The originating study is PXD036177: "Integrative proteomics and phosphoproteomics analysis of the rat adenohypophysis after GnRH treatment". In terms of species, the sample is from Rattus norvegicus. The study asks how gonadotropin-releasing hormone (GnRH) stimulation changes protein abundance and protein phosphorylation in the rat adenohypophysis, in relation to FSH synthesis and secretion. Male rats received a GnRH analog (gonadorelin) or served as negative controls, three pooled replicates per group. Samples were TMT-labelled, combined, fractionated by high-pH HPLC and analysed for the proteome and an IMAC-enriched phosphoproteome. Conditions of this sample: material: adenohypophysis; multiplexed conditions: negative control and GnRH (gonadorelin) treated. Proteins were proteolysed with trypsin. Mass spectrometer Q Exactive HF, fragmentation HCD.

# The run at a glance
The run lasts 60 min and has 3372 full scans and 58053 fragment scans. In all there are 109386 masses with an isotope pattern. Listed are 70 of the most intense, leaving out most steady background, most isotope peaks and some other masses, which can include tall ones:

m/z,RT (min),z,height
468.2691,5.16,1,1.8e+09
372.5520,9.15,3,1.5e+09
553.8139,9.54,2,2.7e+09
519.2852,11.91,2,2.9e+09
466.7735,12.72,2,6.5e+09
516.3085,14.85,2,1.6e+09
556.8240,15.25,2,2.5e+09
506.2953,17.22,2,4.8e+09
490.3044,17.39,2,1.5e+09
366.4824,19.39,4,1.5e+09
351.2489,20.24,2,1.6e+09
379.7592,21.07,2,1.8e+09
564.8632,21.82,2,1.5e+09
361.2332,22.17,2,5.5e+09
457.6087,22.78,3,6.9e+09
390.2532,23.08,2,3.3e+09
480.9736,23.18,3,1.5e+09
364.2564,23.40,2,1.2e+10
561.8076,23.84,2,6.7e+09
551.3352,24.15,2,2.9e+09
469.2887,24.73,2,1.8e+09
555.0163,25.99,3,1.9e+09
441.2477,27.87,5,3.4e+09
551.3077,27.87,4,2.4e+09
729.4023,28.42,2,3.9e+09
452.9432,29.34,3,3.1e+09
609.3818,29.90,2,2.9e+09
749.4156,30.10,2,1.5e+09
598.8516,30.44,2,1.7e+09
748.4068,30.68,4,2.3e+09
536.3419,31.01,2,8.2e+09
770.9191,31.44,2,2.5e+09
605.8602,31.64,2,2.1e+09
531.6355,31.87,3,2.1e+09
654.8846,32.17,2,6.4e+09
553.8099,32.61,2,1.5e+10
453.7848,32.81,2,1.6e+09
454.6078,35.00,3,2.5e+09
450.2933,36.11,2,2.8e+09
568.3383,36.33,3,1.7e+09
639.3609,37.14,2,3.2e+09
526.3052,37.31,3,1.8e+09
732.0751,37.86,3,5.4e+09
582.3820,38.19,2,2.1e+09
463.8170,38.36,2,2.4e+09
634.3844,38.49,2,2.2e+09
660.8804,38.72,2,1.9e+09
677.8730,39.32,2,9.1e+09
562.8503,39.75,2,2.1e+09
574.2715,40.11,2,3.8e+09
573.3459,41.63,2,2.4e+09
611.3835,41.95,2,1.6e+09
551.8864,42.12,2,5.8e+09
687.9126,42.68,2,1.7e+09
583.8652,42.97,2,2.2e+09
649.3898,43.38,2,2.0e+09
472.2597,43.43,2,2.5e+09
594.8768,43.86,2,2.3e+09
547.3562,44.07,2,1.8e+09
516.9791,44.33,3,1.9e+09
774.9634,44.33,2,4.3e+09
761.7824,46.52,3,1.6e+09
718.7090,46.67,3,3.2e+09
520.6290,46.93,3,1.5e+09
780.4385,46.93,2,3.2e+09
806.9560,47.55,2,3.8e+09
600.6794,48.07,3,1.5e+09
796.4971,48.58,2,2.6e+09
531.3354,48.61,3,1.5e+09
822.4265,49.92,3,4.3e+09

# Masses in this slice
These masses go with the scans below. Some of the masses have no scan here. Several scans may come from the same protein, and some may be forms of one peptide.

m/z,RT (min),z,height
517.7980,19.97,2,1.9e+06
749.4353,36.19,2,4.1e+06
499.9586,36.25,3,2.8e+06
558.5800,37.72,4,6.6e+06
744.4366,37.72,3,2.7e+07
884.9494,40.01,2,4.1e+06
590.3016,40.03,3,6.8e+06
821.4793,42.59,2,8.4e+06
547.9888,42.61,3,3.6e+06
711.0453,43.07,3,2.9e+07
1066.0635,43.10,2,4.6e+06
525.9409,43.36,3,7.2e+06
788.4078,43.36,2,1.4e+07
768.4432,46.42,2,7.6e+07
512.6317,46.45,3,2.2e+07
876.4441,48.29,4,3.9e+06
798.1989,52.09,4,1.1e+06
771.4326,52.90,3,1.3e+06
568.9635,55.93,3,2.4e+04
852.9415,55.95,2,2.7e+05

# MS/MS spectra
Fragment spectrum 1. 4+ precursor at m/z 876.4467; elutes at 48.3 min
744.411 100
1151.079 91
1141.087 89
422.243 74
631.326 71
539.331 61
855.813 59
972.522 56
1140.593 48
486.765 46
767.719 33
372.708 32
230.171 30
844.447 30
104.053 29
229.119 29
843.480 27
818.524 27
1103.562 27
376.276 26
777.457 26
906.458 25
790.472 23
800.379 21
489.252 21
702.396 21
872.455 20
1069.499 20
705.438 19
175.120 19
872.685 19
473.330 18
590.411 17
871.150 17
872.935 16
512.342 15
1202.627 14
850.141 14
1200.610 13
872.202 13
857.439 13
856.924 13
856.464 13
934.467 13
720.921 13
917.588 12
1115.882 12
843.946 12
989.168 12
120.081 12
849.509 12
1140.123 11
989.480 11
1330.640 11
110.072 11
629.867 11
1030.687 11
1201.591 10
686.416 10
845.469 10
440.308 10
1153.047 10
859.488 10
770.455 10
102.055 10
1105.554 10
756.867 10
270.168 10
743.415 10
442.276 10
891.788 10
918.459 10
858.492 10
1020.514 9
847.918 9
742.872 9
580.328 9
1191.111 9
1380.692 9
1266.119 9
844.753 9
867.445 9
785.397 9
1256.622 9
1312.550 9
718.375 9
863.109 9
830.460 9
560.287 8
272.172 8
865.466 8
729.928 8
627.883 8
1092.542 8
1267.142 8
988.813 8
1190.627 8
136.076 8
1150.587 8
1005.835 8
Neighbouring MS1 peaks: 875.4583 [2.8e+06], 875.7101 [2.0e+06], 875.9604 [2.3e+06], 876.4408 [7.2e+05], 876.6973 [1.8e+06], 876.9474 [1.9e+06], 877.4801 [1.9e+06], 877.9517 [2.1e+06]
Peptide: [+229.1629]-SGDAAIVEMVPGK[+229.1629]PMC[+57.0215]VESFSQYPPLGR and a sodium ion in place of a proton (+21.982 Da), position not fixed by the fragments
Confidence: possible
Source protein: Elongation factor 1-alpha 2 (Eef1a2, P62632), if the peptide is right
Labelled peaks:
ion	m/z
b6	744.411
y18++	1151.079
b5	631.326
y5	539.331
b8	972.522
y18+++	767.719
whole tag	230.171
imm(M)	104.053
b7	843.480
b9	1103.562
b3	489.252
y6	702.396
y1	175.120
PGK[+229.1629] internal	512.342
b10	1202.627
y19++	1200.610
imm(F)	120.081
y21++	1330.640
imm(E)	102.055
y5++	270.168
y4	442.276
y20++	1266.119
y7	830.460
b4	560.287
imm(Y)	136.076

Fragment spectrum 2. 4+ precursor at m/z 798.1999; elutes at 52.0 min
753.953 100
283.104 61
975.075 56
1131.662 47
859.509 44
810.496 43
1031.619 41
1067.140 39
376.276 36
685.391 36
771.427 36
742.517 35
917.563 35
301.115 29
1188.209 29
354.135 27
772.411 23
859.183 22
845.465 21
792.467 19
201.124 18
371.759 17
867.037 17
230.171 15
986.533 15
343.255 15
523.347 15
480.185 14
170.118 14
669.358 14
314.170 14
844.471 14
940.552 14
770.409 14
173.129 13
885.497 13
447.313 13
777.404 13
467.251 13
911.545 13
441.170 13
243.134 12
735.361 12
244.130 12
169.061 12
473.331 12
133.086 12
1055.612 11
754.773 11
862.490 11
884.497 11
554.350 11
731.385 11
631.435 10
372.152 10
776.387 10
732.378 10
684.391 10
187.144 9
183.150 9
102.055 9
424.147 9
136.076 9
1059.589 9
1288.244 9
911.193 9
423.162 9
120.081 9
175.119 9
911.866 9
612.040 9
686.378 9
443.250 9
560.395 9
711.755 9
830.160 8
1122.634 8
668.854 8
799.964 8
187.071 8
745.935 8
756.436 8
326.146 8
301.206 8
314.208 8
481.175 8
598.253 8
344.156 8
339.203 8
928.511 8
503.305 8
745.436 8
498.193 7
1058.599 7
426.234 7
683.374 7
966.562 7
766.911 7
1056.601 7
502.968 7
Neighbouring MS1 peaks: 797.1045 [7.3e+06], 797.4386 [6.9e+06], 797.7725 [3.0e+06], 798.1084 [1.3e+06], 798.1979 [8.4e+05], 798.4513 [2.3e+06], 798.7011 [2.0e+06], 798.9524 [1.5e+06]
Peptide: EGNASGVSLLEALDTILPPTRPTDK[+229.1629]PLR
Confidence: confident
Source protein: Elongation factor 1-alpha 2 (Eef1a2, P62632)
Labelled peaks:
ion	m/z
y11++	753.953
b3-H2O	283.104
y15++	975.075
y18++	1131.662
y12++	810.496
y16++	1031.619
y17++	1067.140
y4	742.517
y14++	917.563
b3	301.115
y19++	1188.209
b4-H2O	354.135
y21+++	859.183
y19+++	792.467
SL internal	201.124
y4++	371.759
y13++	867.037
whole tag	230.171
LEA internal	314.170
SL-CO internal	173.129
b5-H2O	441.170
LE internal	243.134
SGV internal	244.130
b2-H2O	169.061
y18+++	754.773
b4	372.152
a1	102.055
y21++	1288.244
y23+++	911.193
y1	175.119
y14+++	612.040
SLLE internal	443.250
y17+++	711.755
y20+++	830.160
y18-H2O++	1122.634
b2	187.071
y11-NH3++ isotope	745.935
SLL internal	314.208
b7-NH3	598.253
a4	344.156
y11+++ isotope	503.305
y11-NH3++	745.436
b6-H2O	498.193
y15-NH3++	966.562
y11+++	502.968

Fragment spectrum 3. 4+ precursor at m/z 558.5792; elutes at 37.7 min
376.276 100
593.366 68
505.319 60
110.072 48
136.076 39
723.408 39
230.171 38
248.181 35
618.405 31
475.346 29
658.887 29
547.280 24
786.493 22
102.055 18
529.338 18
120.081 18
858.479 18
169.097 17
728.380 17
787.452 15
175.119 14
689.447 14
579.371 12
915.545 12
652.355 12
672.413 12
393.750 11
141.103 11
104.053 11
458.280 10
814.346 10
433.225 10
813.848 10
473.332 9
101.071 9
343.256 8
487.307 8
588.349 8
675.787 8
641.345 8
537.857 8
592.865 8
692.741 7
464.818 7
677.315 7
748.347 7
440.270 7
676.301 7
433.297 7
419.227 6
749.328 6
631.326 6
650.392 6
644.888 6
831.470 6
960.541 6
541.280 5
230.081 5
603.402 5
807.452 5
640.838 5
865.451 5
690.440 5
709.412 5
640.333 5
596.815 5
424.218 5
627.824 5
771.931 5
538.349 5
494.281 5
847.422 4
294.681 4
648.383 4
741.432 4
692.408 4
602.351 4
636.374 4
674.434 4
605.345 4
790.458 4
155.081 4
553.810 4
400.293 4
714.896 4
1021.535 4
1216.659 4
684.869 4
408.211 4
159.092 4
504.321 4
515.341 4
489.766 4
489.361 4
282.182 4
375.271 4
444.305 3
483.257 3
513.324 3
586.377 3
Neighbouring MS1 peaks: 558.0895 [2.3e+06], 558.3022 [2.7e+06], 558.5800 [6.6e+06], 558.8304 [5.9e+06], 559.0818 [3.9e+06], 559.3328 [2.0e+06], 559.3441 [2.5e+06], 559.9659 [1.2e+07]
Peptide: [+229.1629]-K[+229.1629]VIEEQMEPALEK[+229.1629]
Confidence: confident
Source protein: Leucine-rich PPR motif-containing protein, mitochondrial (Lrpprc, Q5SGE0)
Labelled peaks:
ion	m/z
y1	376.276
b6++	593.366
y2	505.319
b8++	723.408
whole tag	230.171
y3	618.405
b7++	658.887
y5	786.493
imm(E)	102.055
b5++	529.338
y4	689.447
y6	915.545
y4-NH3	672.413
y5++	393.750
imm(M)	104.053
imm(Q)	101.071
y2-H2O	487.307
b4++	464.818
b10++	807.452
b9++	771.931
b3++	400.293
b8-NH3++	714.896
PAL internal	282.182

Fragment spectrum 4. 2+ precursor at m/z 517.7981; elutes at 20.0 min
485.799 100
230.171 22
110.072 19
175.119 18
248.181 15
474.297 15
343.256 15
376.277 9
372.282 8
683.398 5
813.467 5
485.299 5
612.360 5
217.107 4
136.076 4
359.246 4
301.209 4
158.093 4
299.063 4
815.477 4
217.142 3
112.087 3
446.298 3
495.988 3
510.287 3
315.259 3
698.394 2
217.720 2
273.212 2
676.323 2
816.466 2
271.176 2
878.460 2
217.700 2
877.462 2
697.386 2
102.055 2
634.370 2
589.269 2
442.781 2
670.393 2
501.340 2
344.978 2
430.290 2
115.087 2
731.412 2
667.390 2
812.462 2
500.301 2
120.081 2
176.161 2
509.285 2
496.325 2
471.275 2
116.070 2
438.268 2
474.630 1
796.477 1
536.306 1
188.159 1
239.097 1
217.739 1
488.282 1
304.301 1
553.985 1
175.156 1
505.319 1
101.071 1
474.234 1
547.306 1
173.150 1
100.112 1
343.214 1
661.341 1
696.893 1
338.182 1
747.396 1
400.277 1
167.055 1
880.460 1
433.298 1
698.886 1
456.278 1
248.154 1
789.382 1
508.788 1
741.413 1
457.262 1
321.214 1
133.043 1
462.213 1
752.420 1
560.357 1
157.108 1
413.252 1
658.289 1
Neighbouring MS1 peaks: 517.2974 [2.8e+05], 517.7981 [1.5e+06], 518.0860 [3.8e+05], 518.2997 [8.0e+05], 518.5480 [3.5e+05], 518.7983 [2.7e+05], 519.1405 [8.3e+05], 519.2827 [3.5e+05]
Peptide: [+229.1629]-AVM[+15.9949]EALR
Confidence: probable
Source protein: Leucine-rich PPR motif-containing protein, mitochondrial (Lrpprc, Q5SGE0)
Labelled peaks:
ion	m/z
precursor-CH4SO++	485.799
whole tag	230.171
y1	175.119
a2	372.282
b5-CH4SO	683.398
b4-CH4SO	612.360
y3	359.246
b1	301.209
y1-NH3	158.093
imm(R-NH3)	112.087
a1	273.212
y2-NH3	271.176
imm(E)	102.055
y6-CH4SO	670.393
precursor-NH3++	509.285
b6-CH4SO	796.477
y4	488.282
b3	547.306
b5	747.396
b2	400.277
precursor-H2O++	508.788
y1-H2O	157.108

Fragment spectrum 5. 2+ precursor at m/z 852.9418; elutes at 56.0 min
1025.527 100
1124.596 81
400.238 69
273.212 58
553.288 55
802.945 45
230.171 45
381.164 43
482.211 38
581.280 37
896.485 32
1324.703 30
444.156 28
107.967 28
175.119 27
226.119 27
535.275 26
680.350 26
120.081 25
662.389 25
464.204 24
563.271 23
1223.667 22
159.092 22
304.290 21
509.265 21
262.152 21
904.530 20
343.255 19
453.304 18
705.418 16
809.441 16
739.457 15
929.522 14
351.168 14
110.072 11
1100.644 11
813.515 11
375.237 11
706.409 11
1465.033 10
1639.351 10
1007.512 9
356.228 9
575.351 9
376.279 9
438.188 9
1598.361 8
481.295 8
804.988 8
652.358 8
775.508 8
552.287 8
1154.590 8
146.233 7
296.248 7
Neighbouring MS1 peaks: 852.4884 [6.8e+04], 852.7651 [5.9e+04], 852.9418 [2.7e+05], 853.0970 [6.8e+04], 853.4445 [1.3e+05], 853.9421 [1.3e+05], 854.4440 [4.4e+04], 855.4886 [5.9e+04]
Peptide: [+229.1629]-C[+47.9847]TVVESFSSLLSR
Confidence: probable
Source protein: Tetratricopeptide repeat protein 39B (Ttc39b, D3ZC96)
Labelled peaks:
ion	m/z
y9	1025.527
y10	1124.596
a3	553.288
whole tag	230.171
b1	381.164
b2	482.211
b3	581.280
y8	896.485
y12	1324.703
y1	175.119
b4	680.350
imm(F)	120.081
y6	662.389
b2-H2O	464.204
b3-H2O	563.271
y11	1223.667
y2	262.152
y3	375.237
y9-H2O	1007.512
y5	575.351
a4	652.358

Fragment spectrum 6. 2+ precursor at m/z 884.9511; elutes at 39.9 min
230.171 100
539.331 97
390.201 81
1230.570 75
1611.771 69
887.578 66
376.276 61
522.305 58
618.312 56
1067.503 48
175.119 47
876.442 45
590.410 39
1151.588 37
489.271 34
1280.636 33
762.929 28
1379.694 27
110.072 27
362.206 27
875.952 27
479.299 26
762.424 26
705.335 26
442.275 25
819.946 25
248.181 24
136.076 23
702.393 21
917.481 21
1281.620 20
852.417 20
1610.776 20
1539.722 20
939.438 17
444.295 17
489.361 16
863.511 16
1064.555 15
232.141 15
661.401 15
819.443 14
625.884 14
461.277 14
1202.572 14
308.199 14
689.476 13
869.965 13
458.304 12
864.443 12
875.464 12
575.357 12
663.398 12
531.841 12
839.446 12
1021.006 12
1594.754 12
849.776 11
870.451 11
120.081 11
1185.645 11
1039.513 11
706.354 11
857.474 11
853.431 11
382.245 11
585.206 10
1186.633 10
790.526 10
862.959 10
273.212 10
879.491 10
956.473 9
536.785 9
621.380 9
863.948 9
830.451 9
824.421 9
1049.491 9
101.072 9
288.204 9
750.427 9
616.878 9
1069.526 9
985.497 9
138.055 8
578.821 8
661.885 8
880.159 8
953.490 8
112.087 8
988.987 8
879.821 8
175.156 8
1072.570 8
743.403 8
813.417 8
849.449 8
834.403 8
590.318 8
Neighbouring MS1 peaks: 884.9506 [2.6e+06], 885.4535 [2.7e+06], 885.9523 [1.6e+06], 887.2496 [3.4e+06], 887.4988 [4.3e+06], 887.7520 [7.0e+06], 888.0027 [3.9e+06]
Peptide: [+229.1629]-C[+57.0215]VESFSQYPPLGR
Confidence: confident
Source protein: Elongation factor 1-alpha 2 (Eef1a2, P62632)
Labelled peaks:
ion	m/z
whole tag	230.171
y5	539.331
b1	390.201
b8	1230.570
y5-NH3	522.305
b3	618.312
b7	1067.503
y1	175.119
precursor-NH3++	876.442
y10	1151.588
b2	489.271
y11	1280.636
y12	1379.694
a1	362.206
precursor-H2O++	875.952
b4	705.335
y4	442.275
imm(Y)	136.076
y6	702.393
y8	917.481
b5	852.417
b6	939.438
y9	1064.555
y2	232.141
a2	461.277
a8	1202.572
PPL internal	308.199
b12	1594.754
imm(F)	120.081
a7	1039.513
y7	830.451
a5	824.421
b7-H2O	1049.491
imm(Q)	101.072
imm(R-NH3)	112.087
y7-NH3	813.417
b5-H2O	834.403
a3	590.318

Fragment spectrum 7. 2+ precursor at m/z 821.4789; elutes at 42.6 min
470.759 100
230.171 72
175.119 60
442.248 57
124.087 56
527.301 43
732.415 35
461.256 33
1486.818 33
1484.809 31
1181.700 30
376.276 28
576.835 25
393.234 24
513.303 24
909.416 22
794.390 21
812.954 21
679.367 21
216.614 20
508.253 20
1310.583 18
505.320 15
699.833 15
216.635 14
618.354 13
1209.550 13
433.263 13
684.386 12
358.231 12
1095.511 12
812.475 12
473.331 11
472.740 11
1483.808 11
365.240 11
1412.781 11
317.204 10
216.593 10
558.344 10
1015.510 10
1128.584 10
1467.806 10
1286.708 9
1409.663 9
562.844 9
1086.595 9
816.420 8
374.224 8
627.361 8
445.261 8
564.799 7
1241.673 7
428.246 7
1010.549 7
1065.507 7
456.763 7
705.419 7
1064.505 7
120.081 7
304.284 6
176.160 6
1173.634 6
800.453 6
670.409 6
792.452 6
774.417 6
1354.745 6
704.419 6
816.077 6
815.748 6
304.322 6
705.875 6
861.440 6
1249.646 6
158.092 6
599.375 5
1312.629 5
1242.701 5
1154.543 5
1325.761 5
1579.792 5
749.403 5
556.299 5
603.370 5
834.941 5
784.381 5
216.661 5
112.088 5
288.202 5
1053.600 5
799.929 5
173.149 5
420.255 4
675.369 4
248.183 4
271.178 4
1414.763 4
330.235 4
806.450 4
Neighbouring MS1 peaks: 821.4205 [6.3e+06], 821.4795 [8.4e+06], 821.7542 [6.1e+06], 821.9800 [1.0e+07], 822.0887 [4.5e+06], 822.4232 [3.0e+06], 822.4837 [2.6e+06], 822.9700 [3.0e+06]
Peptide: [+229.1629]-SGSPGSNQALLLLR
Confidence: confident
Source protein: Leucine-rich PPR motif-containing protein, mitochondrial (Lrpprc, Q5SGE0)
Labelled peaks:
ion	m/z
whole tag	230.171
y1	175.119
b3	461.256
y11	1181.700
precursor-NH3++	812.954
y9-H2O++	505.320
a3	433.263
precursor-H2O++	812.475
b1	317.204
b9	1015.510
b10	1128.584
b2	374.224
b11	1241.673
b12	1354.745
y1-NH3	158.092
y13	1325.761
imm(R-NH3)	112.088
y2	288.202
y2-NH3	271.178
Likely also present: [+229.1629]-QLQALSSELAQAR, charge 2, m/z 822.47; its peaks: b3 599.375, b4 670.409, y8 861.440, b8 1086.595, y12 1286.708

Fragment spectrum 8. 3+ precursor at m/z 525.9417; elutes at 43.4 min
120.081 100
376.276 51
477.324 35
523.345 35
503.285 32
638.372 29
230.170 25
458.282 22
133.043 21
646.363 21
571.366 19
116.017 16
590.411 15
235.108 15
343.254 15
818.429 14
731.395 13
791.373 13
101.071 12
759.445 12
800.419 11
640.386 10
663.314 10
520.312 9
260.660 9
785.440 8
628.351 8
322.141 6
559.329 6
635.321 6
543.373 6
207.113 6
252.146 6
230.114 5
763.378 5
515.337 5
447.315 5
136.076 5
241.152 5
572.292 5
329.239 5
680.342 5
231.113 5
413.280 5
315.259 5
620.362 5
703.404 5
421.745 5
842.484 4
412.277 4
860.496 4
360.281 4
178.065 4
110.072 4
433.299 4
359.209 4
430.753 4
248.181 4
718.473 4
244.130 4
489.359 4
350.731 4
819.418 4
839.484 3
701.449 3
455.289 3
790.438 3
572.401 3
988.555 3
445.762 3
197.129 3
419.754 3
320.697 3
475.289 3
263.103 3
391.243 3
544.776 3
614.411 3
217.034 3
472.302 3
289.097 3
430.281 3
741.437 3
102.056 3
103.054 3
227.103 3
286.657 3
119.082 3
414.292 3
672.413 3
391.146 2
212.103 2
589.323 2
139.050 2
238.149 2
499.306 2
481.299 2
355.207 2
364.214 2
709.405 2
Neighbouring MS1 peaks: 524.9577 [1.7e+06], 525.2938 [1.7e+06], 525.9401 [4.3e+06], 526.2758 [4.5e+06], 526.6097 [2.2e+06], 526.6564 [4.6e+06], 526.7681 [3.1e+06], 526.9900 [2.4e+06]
Peptide: [+229.1629]-IC[+57.0215]C[+57.0215]QFDFK[+229.1629]
Confidence: confident
Source protein: Alpha-mannosidase 2 (Man2a1, P28494)
Labelled peaks:
ion	m/z
imm(F)	120.081
y1	376.276
y2	523.345
b2	503.285
y3	638.372
whole tag	230.170
imm(C(cam))	133.043
b1	343.254
b4	791.373
imm(Q)	101.071
b3	663.314
y4	785.440
a3	635.321
a4	763.378
a1	315.259
y3-H2O	620.362
a2	475.289
Likely also present: [+229.1629]-EISSLTQLTK[+229.1629], charge 3, m/z 526.66; its peaks: y2 477.324, b3 559.329, y3 590.411, b4 646.363, b5 759.445, b6 860.496, b7 988.555

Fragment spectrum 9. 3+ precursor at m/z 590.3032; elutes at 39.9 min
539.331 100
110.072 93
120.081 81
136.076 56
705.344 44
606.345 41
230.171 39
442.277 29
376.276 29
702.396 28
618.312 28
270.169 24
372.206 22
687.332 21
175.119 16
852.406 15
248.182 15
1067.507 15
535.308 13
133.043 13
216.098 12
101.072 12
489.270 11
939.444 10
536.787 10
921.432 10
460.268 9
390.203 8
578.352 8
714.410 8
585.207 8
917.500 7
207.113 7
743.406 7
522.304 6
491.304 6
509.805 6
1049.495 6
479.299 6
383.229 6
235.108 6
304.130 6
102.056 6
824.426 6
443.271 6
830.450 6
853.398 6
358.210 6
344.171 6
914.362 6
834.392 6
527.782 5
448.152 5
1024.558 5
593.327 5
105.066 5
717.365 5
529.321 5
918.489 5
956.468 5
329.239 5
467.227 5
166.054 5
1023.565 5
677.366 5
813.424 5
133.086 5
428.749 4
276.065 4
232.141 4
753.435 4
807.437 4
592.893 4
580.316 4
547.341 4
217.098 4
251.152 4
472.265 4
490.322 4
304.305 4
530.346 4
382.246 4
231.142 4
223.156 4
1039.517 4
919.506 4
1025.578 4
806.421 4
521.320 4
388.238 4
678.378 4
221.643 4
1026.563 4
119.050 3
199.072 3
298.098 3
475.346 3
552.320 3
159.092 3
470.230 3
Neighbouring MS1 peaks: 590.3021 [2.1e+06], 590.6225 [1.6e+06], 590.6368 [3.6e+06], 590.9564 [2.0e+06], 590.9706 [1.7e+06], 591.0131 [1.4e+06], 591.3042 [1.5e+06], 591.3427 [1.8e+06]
Same neutral mass as scan 6, in a different charge state and at about the same time. The peaks in common include that scan's b6, b7, y1, y2, y4, y5, y6 and y7.
Peptide: [+229.1629]-C[+57.0215]VESFSQYPPLGR
Confidence: confident
Source protein: Elongation factor 1-alpha 2 (Eef1a2, P62632)
Labelled peaks:
ion	m/z
y5	539.331
imm(F)	120.081
imm(Y)	136.076
b4	705.344
whole tag	230.171
y4	442.277
y6	702.396
b3	618.312
y5++	270.169
b4-H2O	687.332
y1	175.119
b5	852.406
b7	1067.507
imm(C(cam))	133.043
SQ internal	216.098
imm(Q)	101.072
b2	489.270
b6	939.444
b6-H2O	921.432
b1	390.203
SF-CO internal	207.113
y5-NH3	522.304
b7-H2O	1049.495
SF internal	235.108
imm(E)	102.056
y7	830.450
y7-NH3	813.424
y2	232.141
SF-H2O internal	217.098
y4++	221.643

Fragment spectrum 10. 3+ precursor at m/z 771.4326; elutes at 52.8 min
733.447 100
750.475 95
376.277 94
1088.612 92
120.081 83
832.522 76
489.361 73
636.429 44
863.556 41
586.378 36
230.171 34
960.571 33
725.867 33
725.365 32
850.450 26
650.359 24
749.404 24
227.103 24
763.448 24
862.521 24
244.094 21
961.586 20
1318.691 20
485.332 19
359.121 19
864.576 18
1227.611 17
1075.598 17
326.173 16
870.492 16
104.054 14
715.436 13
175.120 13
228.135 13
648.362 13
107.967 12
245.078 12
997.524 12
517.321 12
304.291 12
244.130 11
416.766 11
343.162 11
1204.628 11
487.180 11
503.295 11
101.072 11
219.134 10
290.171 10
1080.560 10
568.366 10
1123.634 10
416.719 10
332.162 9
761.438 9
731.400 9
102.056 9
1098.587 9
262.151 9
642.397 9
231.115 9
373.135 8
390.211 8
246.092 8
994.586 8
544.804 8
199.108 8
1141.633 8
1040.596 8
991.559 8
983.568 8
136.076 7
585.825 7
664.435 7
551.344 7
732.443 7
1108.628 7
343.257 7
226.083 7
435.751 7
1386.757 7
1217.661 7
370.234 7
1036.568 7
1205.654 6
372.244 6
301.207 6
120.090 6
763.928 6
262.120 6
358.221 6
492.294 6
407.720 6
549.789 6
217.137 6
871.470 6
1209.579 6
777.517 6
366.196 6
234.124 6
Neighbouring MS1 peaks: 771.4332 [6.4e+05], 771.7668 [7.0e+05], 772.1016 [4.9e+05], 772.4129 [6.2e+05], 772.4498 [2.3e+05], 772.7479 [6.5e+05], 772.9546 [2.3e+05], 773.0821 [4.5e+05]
Peptide: [+229.1629]-AALTFVQDENMINFIK[+229.1629]
Confidence: confident
Source protein: Tetratricopeptide repeat protein 39B (Ttc39b, D3ZC96)
Labelled peaks:
ion	m/z
b5	733.447
y4	750.475
y1	376.277
imm(F)	120.081
b6	832.522
y2	489.361
y3	636.429
y5	863.556
b4	586.378
whole tag	230.171
b7	960.571
QD internal	244.094
b10	1318.691
b3	485.332
DEN internal	359.121
b8	1075.598
imm(M)	104.054
b5-H2O	715.436
VQ internal	228.135
DE internal	245.078
y15-H2O++	997.524
VQD internal	343.162
b9	1204.628
QDEN internal	487.180
imm(Q)	101.072
b4-H2O	568.366
imm(E)	102.056
QDE internal	373.135
NM internal	246.092
y6	994.586
y7	1108.628
b2	372.244
b1	301.207
NF internal	262.120
NF-CO internal	234.124
Likely also present: [+229.1629]-SISMTTFTEPEVLFLQSR, charge 3, m/z 772.41; its peaks: y1 175.120, y2 262.151, y3 390.211, y4 503.295, b3 517.321, b4 648.362, y5 650.359, b5 749.404, y6 763.448, b6 850.450, y7 862.521, y8 991.559, y9 1088.612, y10 1217.661, b9 1227.611

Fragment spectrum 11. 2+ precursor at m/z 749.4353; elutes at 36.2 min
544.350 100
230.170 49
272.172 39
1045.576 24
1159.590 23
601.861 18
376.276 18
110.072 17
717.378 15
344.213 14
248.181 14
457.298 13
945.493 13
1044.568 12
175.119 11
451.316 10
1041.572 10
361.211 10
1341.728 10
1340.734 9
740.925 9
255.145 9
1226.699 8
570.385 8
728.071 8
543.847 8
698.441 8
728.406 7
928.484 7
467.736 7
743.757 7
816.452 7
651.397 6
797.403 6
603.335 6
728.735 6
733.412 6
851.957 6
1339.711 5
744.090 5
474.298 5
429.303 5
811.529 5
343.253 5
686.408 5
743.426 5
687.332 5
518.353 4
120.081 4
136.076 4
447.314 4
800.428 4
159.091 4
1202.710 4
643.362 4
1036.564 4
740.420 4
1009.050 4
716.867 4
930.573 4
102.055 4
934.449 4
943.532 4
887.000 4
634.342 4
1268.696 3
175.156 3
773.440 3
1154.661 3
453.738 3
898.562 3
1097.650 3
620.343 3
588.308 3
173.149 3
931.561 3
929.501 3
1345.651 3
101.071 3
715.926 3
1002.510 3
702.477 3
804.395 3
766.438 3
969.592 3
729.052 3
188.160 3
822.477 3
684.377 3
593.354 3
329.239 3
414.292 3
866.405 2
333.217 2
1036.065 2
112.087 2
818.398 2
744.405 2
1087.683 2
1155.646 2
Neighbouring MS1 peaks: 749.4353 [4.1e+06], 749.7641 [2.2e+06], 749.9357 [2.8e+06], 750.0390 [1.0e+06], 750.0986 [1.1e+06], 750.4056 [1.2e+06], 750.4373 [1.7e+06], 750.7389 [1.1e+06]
Peptide: [+229.1629]-NIIQLSAQEPR
Confidence: confident
Source protein: Alpha-mannosidase 2 (Man2a1, P28494)
Labelled peaks:
ion	m/z
whole tag	230.170
y2	272.172
b1	344.213
b2	457.298
y1	175.119
y9	1041.572
precursor-NH3++	740.925
y2-NH3	255.145
b9	1226.699
b3	570.385
b4	698.441
y8	928.484
a2	429.303
b5	811.529
y7	800.428
precursor-H2O++	740.420
imm(E)	102.055
y10	1154.661
b6	898.562
b8	1097.650
imm(Q)	101.071
b7	969.592
imm(R-NH3)	112.087

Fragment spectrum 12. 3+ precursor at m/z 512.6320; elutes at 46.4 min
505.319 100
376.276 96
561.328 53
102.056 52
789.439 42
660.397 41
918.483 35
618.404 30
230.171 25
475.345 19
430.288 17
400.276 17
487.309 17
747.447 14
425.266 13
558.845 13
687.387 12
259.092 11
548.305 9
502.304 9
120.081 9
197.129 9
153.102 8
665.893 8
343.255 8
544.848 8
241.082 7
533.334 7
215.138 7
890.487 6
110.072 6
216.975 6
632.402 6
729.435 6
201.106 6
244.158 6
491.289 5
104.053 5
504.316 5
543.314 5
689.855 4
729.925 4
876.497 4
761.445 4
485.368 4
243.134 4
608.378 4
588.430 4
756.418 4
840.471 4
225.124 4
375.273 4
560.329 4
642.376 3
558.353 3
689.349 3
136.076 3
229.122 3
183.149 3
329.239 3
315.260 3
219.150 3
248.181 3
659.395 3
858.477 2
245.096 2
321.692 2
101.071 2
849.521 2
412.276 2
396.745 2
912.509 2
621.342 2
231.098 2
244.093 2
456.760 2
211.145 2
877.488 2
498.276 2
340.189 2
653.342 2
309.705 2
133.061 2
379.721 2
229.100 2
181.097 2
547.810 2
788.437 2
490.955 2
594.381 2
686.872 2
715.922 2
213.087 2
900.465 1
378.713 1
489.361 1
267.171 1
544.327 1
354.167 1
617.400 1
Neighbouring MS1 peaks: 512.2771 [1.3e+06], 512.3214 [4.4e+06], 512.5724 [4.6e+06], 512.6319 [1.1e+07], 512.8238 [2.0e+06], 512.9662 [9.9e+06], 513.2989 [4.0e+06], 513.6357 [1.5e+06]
Peptide: [+229.1629]-ISMVEELEK[+229.1629]
Confidence: confident
Source protein: Lysine--tRNA ligase (Kars1, Q5XIM7)
Labelled peaks:
ion	m/z
y2	505.319
y1	376.276
b3	561.328
imm(E)	102.056
b5	789.439
b4	660.397
b6	918.483
y3	618.404
whole tag	230.171
b2	430.288
y2-H2O	487.309
y4	747.447
EE internal	259.092
b1	343.255
EE-H2O internal	241.082
a3	533.334
EL-CO internal	215.138
a6	890.487
a4	632.402
y4-H2O	729.435
y2-H2O++	244.158
imm(M)	104.053
b3-H2O	543.314
y5	876.497
a5	761.445
EL internal	243.134
EL-H2O internal	225.124
a1	315.260
y5-H2O	858.477
b2-H2O	412.276
EE-CO internal	231.098
y3++	309.705
b6-H2O	900.465

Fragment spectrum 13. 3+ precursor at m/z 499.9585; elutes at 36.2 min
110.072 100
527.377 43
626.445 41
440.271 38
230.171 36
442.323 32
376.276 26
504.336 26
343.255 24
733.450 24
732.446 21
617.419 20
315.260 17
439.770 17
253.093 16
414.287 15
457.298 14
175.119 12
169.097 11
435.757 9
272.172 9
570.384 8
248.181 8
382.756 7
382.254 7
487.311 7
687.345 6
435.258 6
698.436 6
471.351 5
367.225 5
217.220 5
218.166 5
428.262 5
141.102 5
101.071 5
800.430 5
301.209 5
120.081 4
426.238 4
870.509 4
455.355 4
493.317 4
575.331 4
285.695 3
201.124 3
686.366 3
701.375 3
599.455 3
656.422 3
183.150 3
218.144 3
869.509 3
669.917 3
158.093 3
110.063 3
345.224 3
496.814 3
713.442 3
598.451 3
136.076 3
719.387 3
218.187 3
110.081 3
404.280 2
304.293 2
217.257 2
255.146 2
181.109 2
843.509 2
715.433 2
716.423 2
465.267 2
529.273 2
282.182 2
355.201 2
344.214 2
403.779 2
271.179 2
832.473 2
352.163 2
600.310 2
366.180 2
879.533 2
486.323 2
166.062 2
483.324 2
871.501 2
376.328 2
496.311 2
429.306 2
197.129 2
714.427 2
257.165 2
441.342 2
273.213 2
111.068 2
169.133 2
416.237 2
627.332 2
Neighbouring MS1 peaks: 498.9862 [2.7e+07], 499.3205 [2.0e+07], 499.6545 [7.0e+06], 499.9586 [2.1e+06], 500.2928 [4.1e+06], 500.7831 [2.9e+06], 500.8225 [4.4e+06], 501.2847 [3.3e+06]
Same neutral mass as scan 11, in a different charge state and at about the same time. The peaks in common include scan 11's b1, b2, b3, b4, y1, y2 and y7.
Peptide: [+229.1629]-NIIQLSAQEPR
Confidence: probable
Source protein: Alpha-mannosidase 2 (Man2a1, P28494)
Labelled peaks:
ion	m/z
b2-NH3	440.271
whole tag	230.171
b2	457.298
y1	175.119
y2	272.172
b3	570.384
y6	687.345
b4	698.436
imm(Q)	101.071
y7	800.430
y1-NH3	158.093
y2-NH3	255.146
y4	529.273
b1	344.214
y5	600.310
a2	429.306
Likely also present: [+229.1629]-ALLVHDLQK[+229.1629], charge 3, m/z 498.99; its peaks: y1 376.276, y2 504.336, b3 527.377, y3 617.419, b4 626.445, y4 732.446, y5 869.509

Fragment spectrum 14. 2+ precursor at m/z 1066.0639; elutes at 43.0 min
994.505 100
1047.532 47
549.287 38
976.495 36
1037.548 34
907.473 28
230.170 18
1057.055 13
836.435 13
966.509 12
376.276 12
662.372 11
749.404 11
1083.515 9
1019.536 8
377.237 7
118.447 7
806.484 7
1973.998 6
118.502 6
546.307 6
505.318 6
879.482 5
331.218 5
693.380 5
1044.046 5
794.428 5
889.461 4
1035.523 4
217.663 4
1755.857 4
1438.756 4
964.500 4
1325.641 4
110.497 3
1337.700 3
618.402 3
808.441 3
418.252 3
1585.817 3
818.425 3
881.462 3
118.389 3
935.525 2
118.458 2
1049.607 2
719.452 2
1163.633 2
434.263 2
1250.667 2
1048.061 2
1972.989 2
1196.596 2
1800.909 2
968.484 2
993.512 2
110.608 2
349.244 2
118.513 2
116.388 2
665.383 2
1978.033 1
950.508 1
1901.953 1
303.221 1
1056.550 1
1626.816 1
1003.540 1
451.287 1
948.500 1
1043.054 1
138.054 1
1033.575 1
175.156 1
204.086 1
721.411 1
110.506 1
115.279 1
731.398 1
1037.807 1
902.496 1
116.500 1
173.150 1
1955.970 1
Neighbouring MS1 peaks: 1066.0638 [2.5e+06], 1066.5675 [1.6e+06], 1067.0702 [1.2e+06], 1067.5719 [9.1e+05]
Peptide: [+229.1629]-TSQFTSSDLESTLEK[+229.1629]
Confidence: confident
Source protein: Leucine-rich PPR motif-containing protein, mitochondrial (Lrpprc, Q5SGE0)
Labelled peaks:
ion	m/z
whole tag	230.170
precursor-H2O++	1057.055
y1	376.276
b8	1083.515
y5	806.484
b3	546.307
y2	505.318
b1	331.218
b4	693.380
b5	794.428
b14	1755.857
y11	1438.756
b10	1325.641
y10	1337.700
y3	618.402
b2	418.252
y12	1585.817
b6	881.462
y6	935.525
y4	719.452
y8	1163.633
y9	1250.667
b9	1196.596
y14	1800.909
b7	968.484
a4	665.383
a1	303.221
b13	1626.816

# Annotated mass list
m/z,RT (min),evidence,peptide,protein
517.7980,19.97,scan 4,[+229.1629]-AVM[+15.9949]EALR,Lrpprc
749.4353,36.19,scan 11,[+229.1629]-NIIQLSAQEPR,Man2a1
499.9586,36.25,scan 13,[+229.1629]-NIIQLSAQEPR,Man2a1
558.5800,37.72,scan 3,[+229.1629]-K[+229.1629]VIEEQMEPALEK[+229.1629],Lrpprc
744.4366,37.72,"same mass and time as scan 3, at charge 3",[+229.1629]-K[+229.1629]VIEEQMEPALEK[+229.1629],Lrpprc
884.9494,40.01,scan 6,[+229.1629]-C[+57.0215]VESFSQYPPLGR,Eef1a2
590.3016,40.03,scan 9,[+229.1629]-C[+57.0215]VESFSQYPPLGR,Eef1a2
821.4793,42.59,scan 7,[+229.1629]-SGSPGSNQALLLLR,Lrpprc
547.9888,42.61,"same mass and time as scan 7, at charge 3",[+229.1629]-SGSPGSNQALLLLR,Lrpprc
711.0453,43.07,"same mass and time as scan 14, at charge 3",[+229.1629]-TSQFTSSDLESTLEK[+229.1629],Lrpprc
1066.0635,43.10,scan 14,[+229.1629]-TSQFTSSDLESTLEK[+229.1629],Lrpprc
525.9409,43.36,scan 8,[+229.1629]-IC[+57.0215]C[+57.0215]QFDFK[+229.1629],Man2a1
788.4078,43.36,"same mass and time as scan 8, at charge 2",[+229.1629]-IC[+57.0215]C[+57.0215]QFDFK[+229.1629],Man2a1
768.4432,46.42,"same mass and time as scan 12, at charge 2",[+229.1629]-ISMVEELEK[+229.1629],Kars1
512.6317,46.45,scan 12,[+229.1629]-ISMVEELEK[+229.1629],Kars1
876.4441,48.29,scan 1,"[+229.1629]-SGDAAIVEMVPGK[+229.1629]PMC[+57.0215]VESFSQYPPLGR, carrying a sodium ion in place of a proton (+21.982 Da) at an undetermined site (only a guess)","Eef1a2, if the peptide is right"
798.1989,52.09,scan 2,EGNASGVSLLEALDTILPPTRPTDK[+229.1629]PLR,Eef1a2
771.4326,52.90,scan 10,[+229.1629]-AALTFVQDENMINFIK[+229.1629],Ttc39b
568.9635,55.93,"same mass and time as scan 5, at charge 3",[+229.1629]-C[+47.9847]TVVESFSSLLSR,Ttc39b
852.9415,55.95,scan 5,[+229.1629]-C[+47.9847]TVVESFSSLLSR,Ttc39b

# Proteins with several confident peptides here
- Scans 2, 6 and 9: 2 peptides of Elongation factor 1-alpha 2 (Eef1a2, P62632). These scans cover residues 220-247 and 411-423 of its 463 residues. Scan 1 may belong here too.
- Scans 3, 4, 7 and 14: 4 peptides of Leucine-rich PPR motif-containing protein, mitochondrial (Lrpprc, Q5SGE0). These scans cover residues 114-127, 424-430, 655-669 and 1222-1234 of its 1392 residues.
- Scans 5 and 10: 2 peptides of Tetratricopeptide repeat protein 39B (Ttc39b, D3ZC96). These scans cover residues 145-157 and 182-197 of its 617 residues.
- Scans 8, 11 and 13: 2 peptides of Alpha-mannosidase 2 (Man2a1, P28494). These scans cover residues 365-372 and 638-648 of its 1148 residues.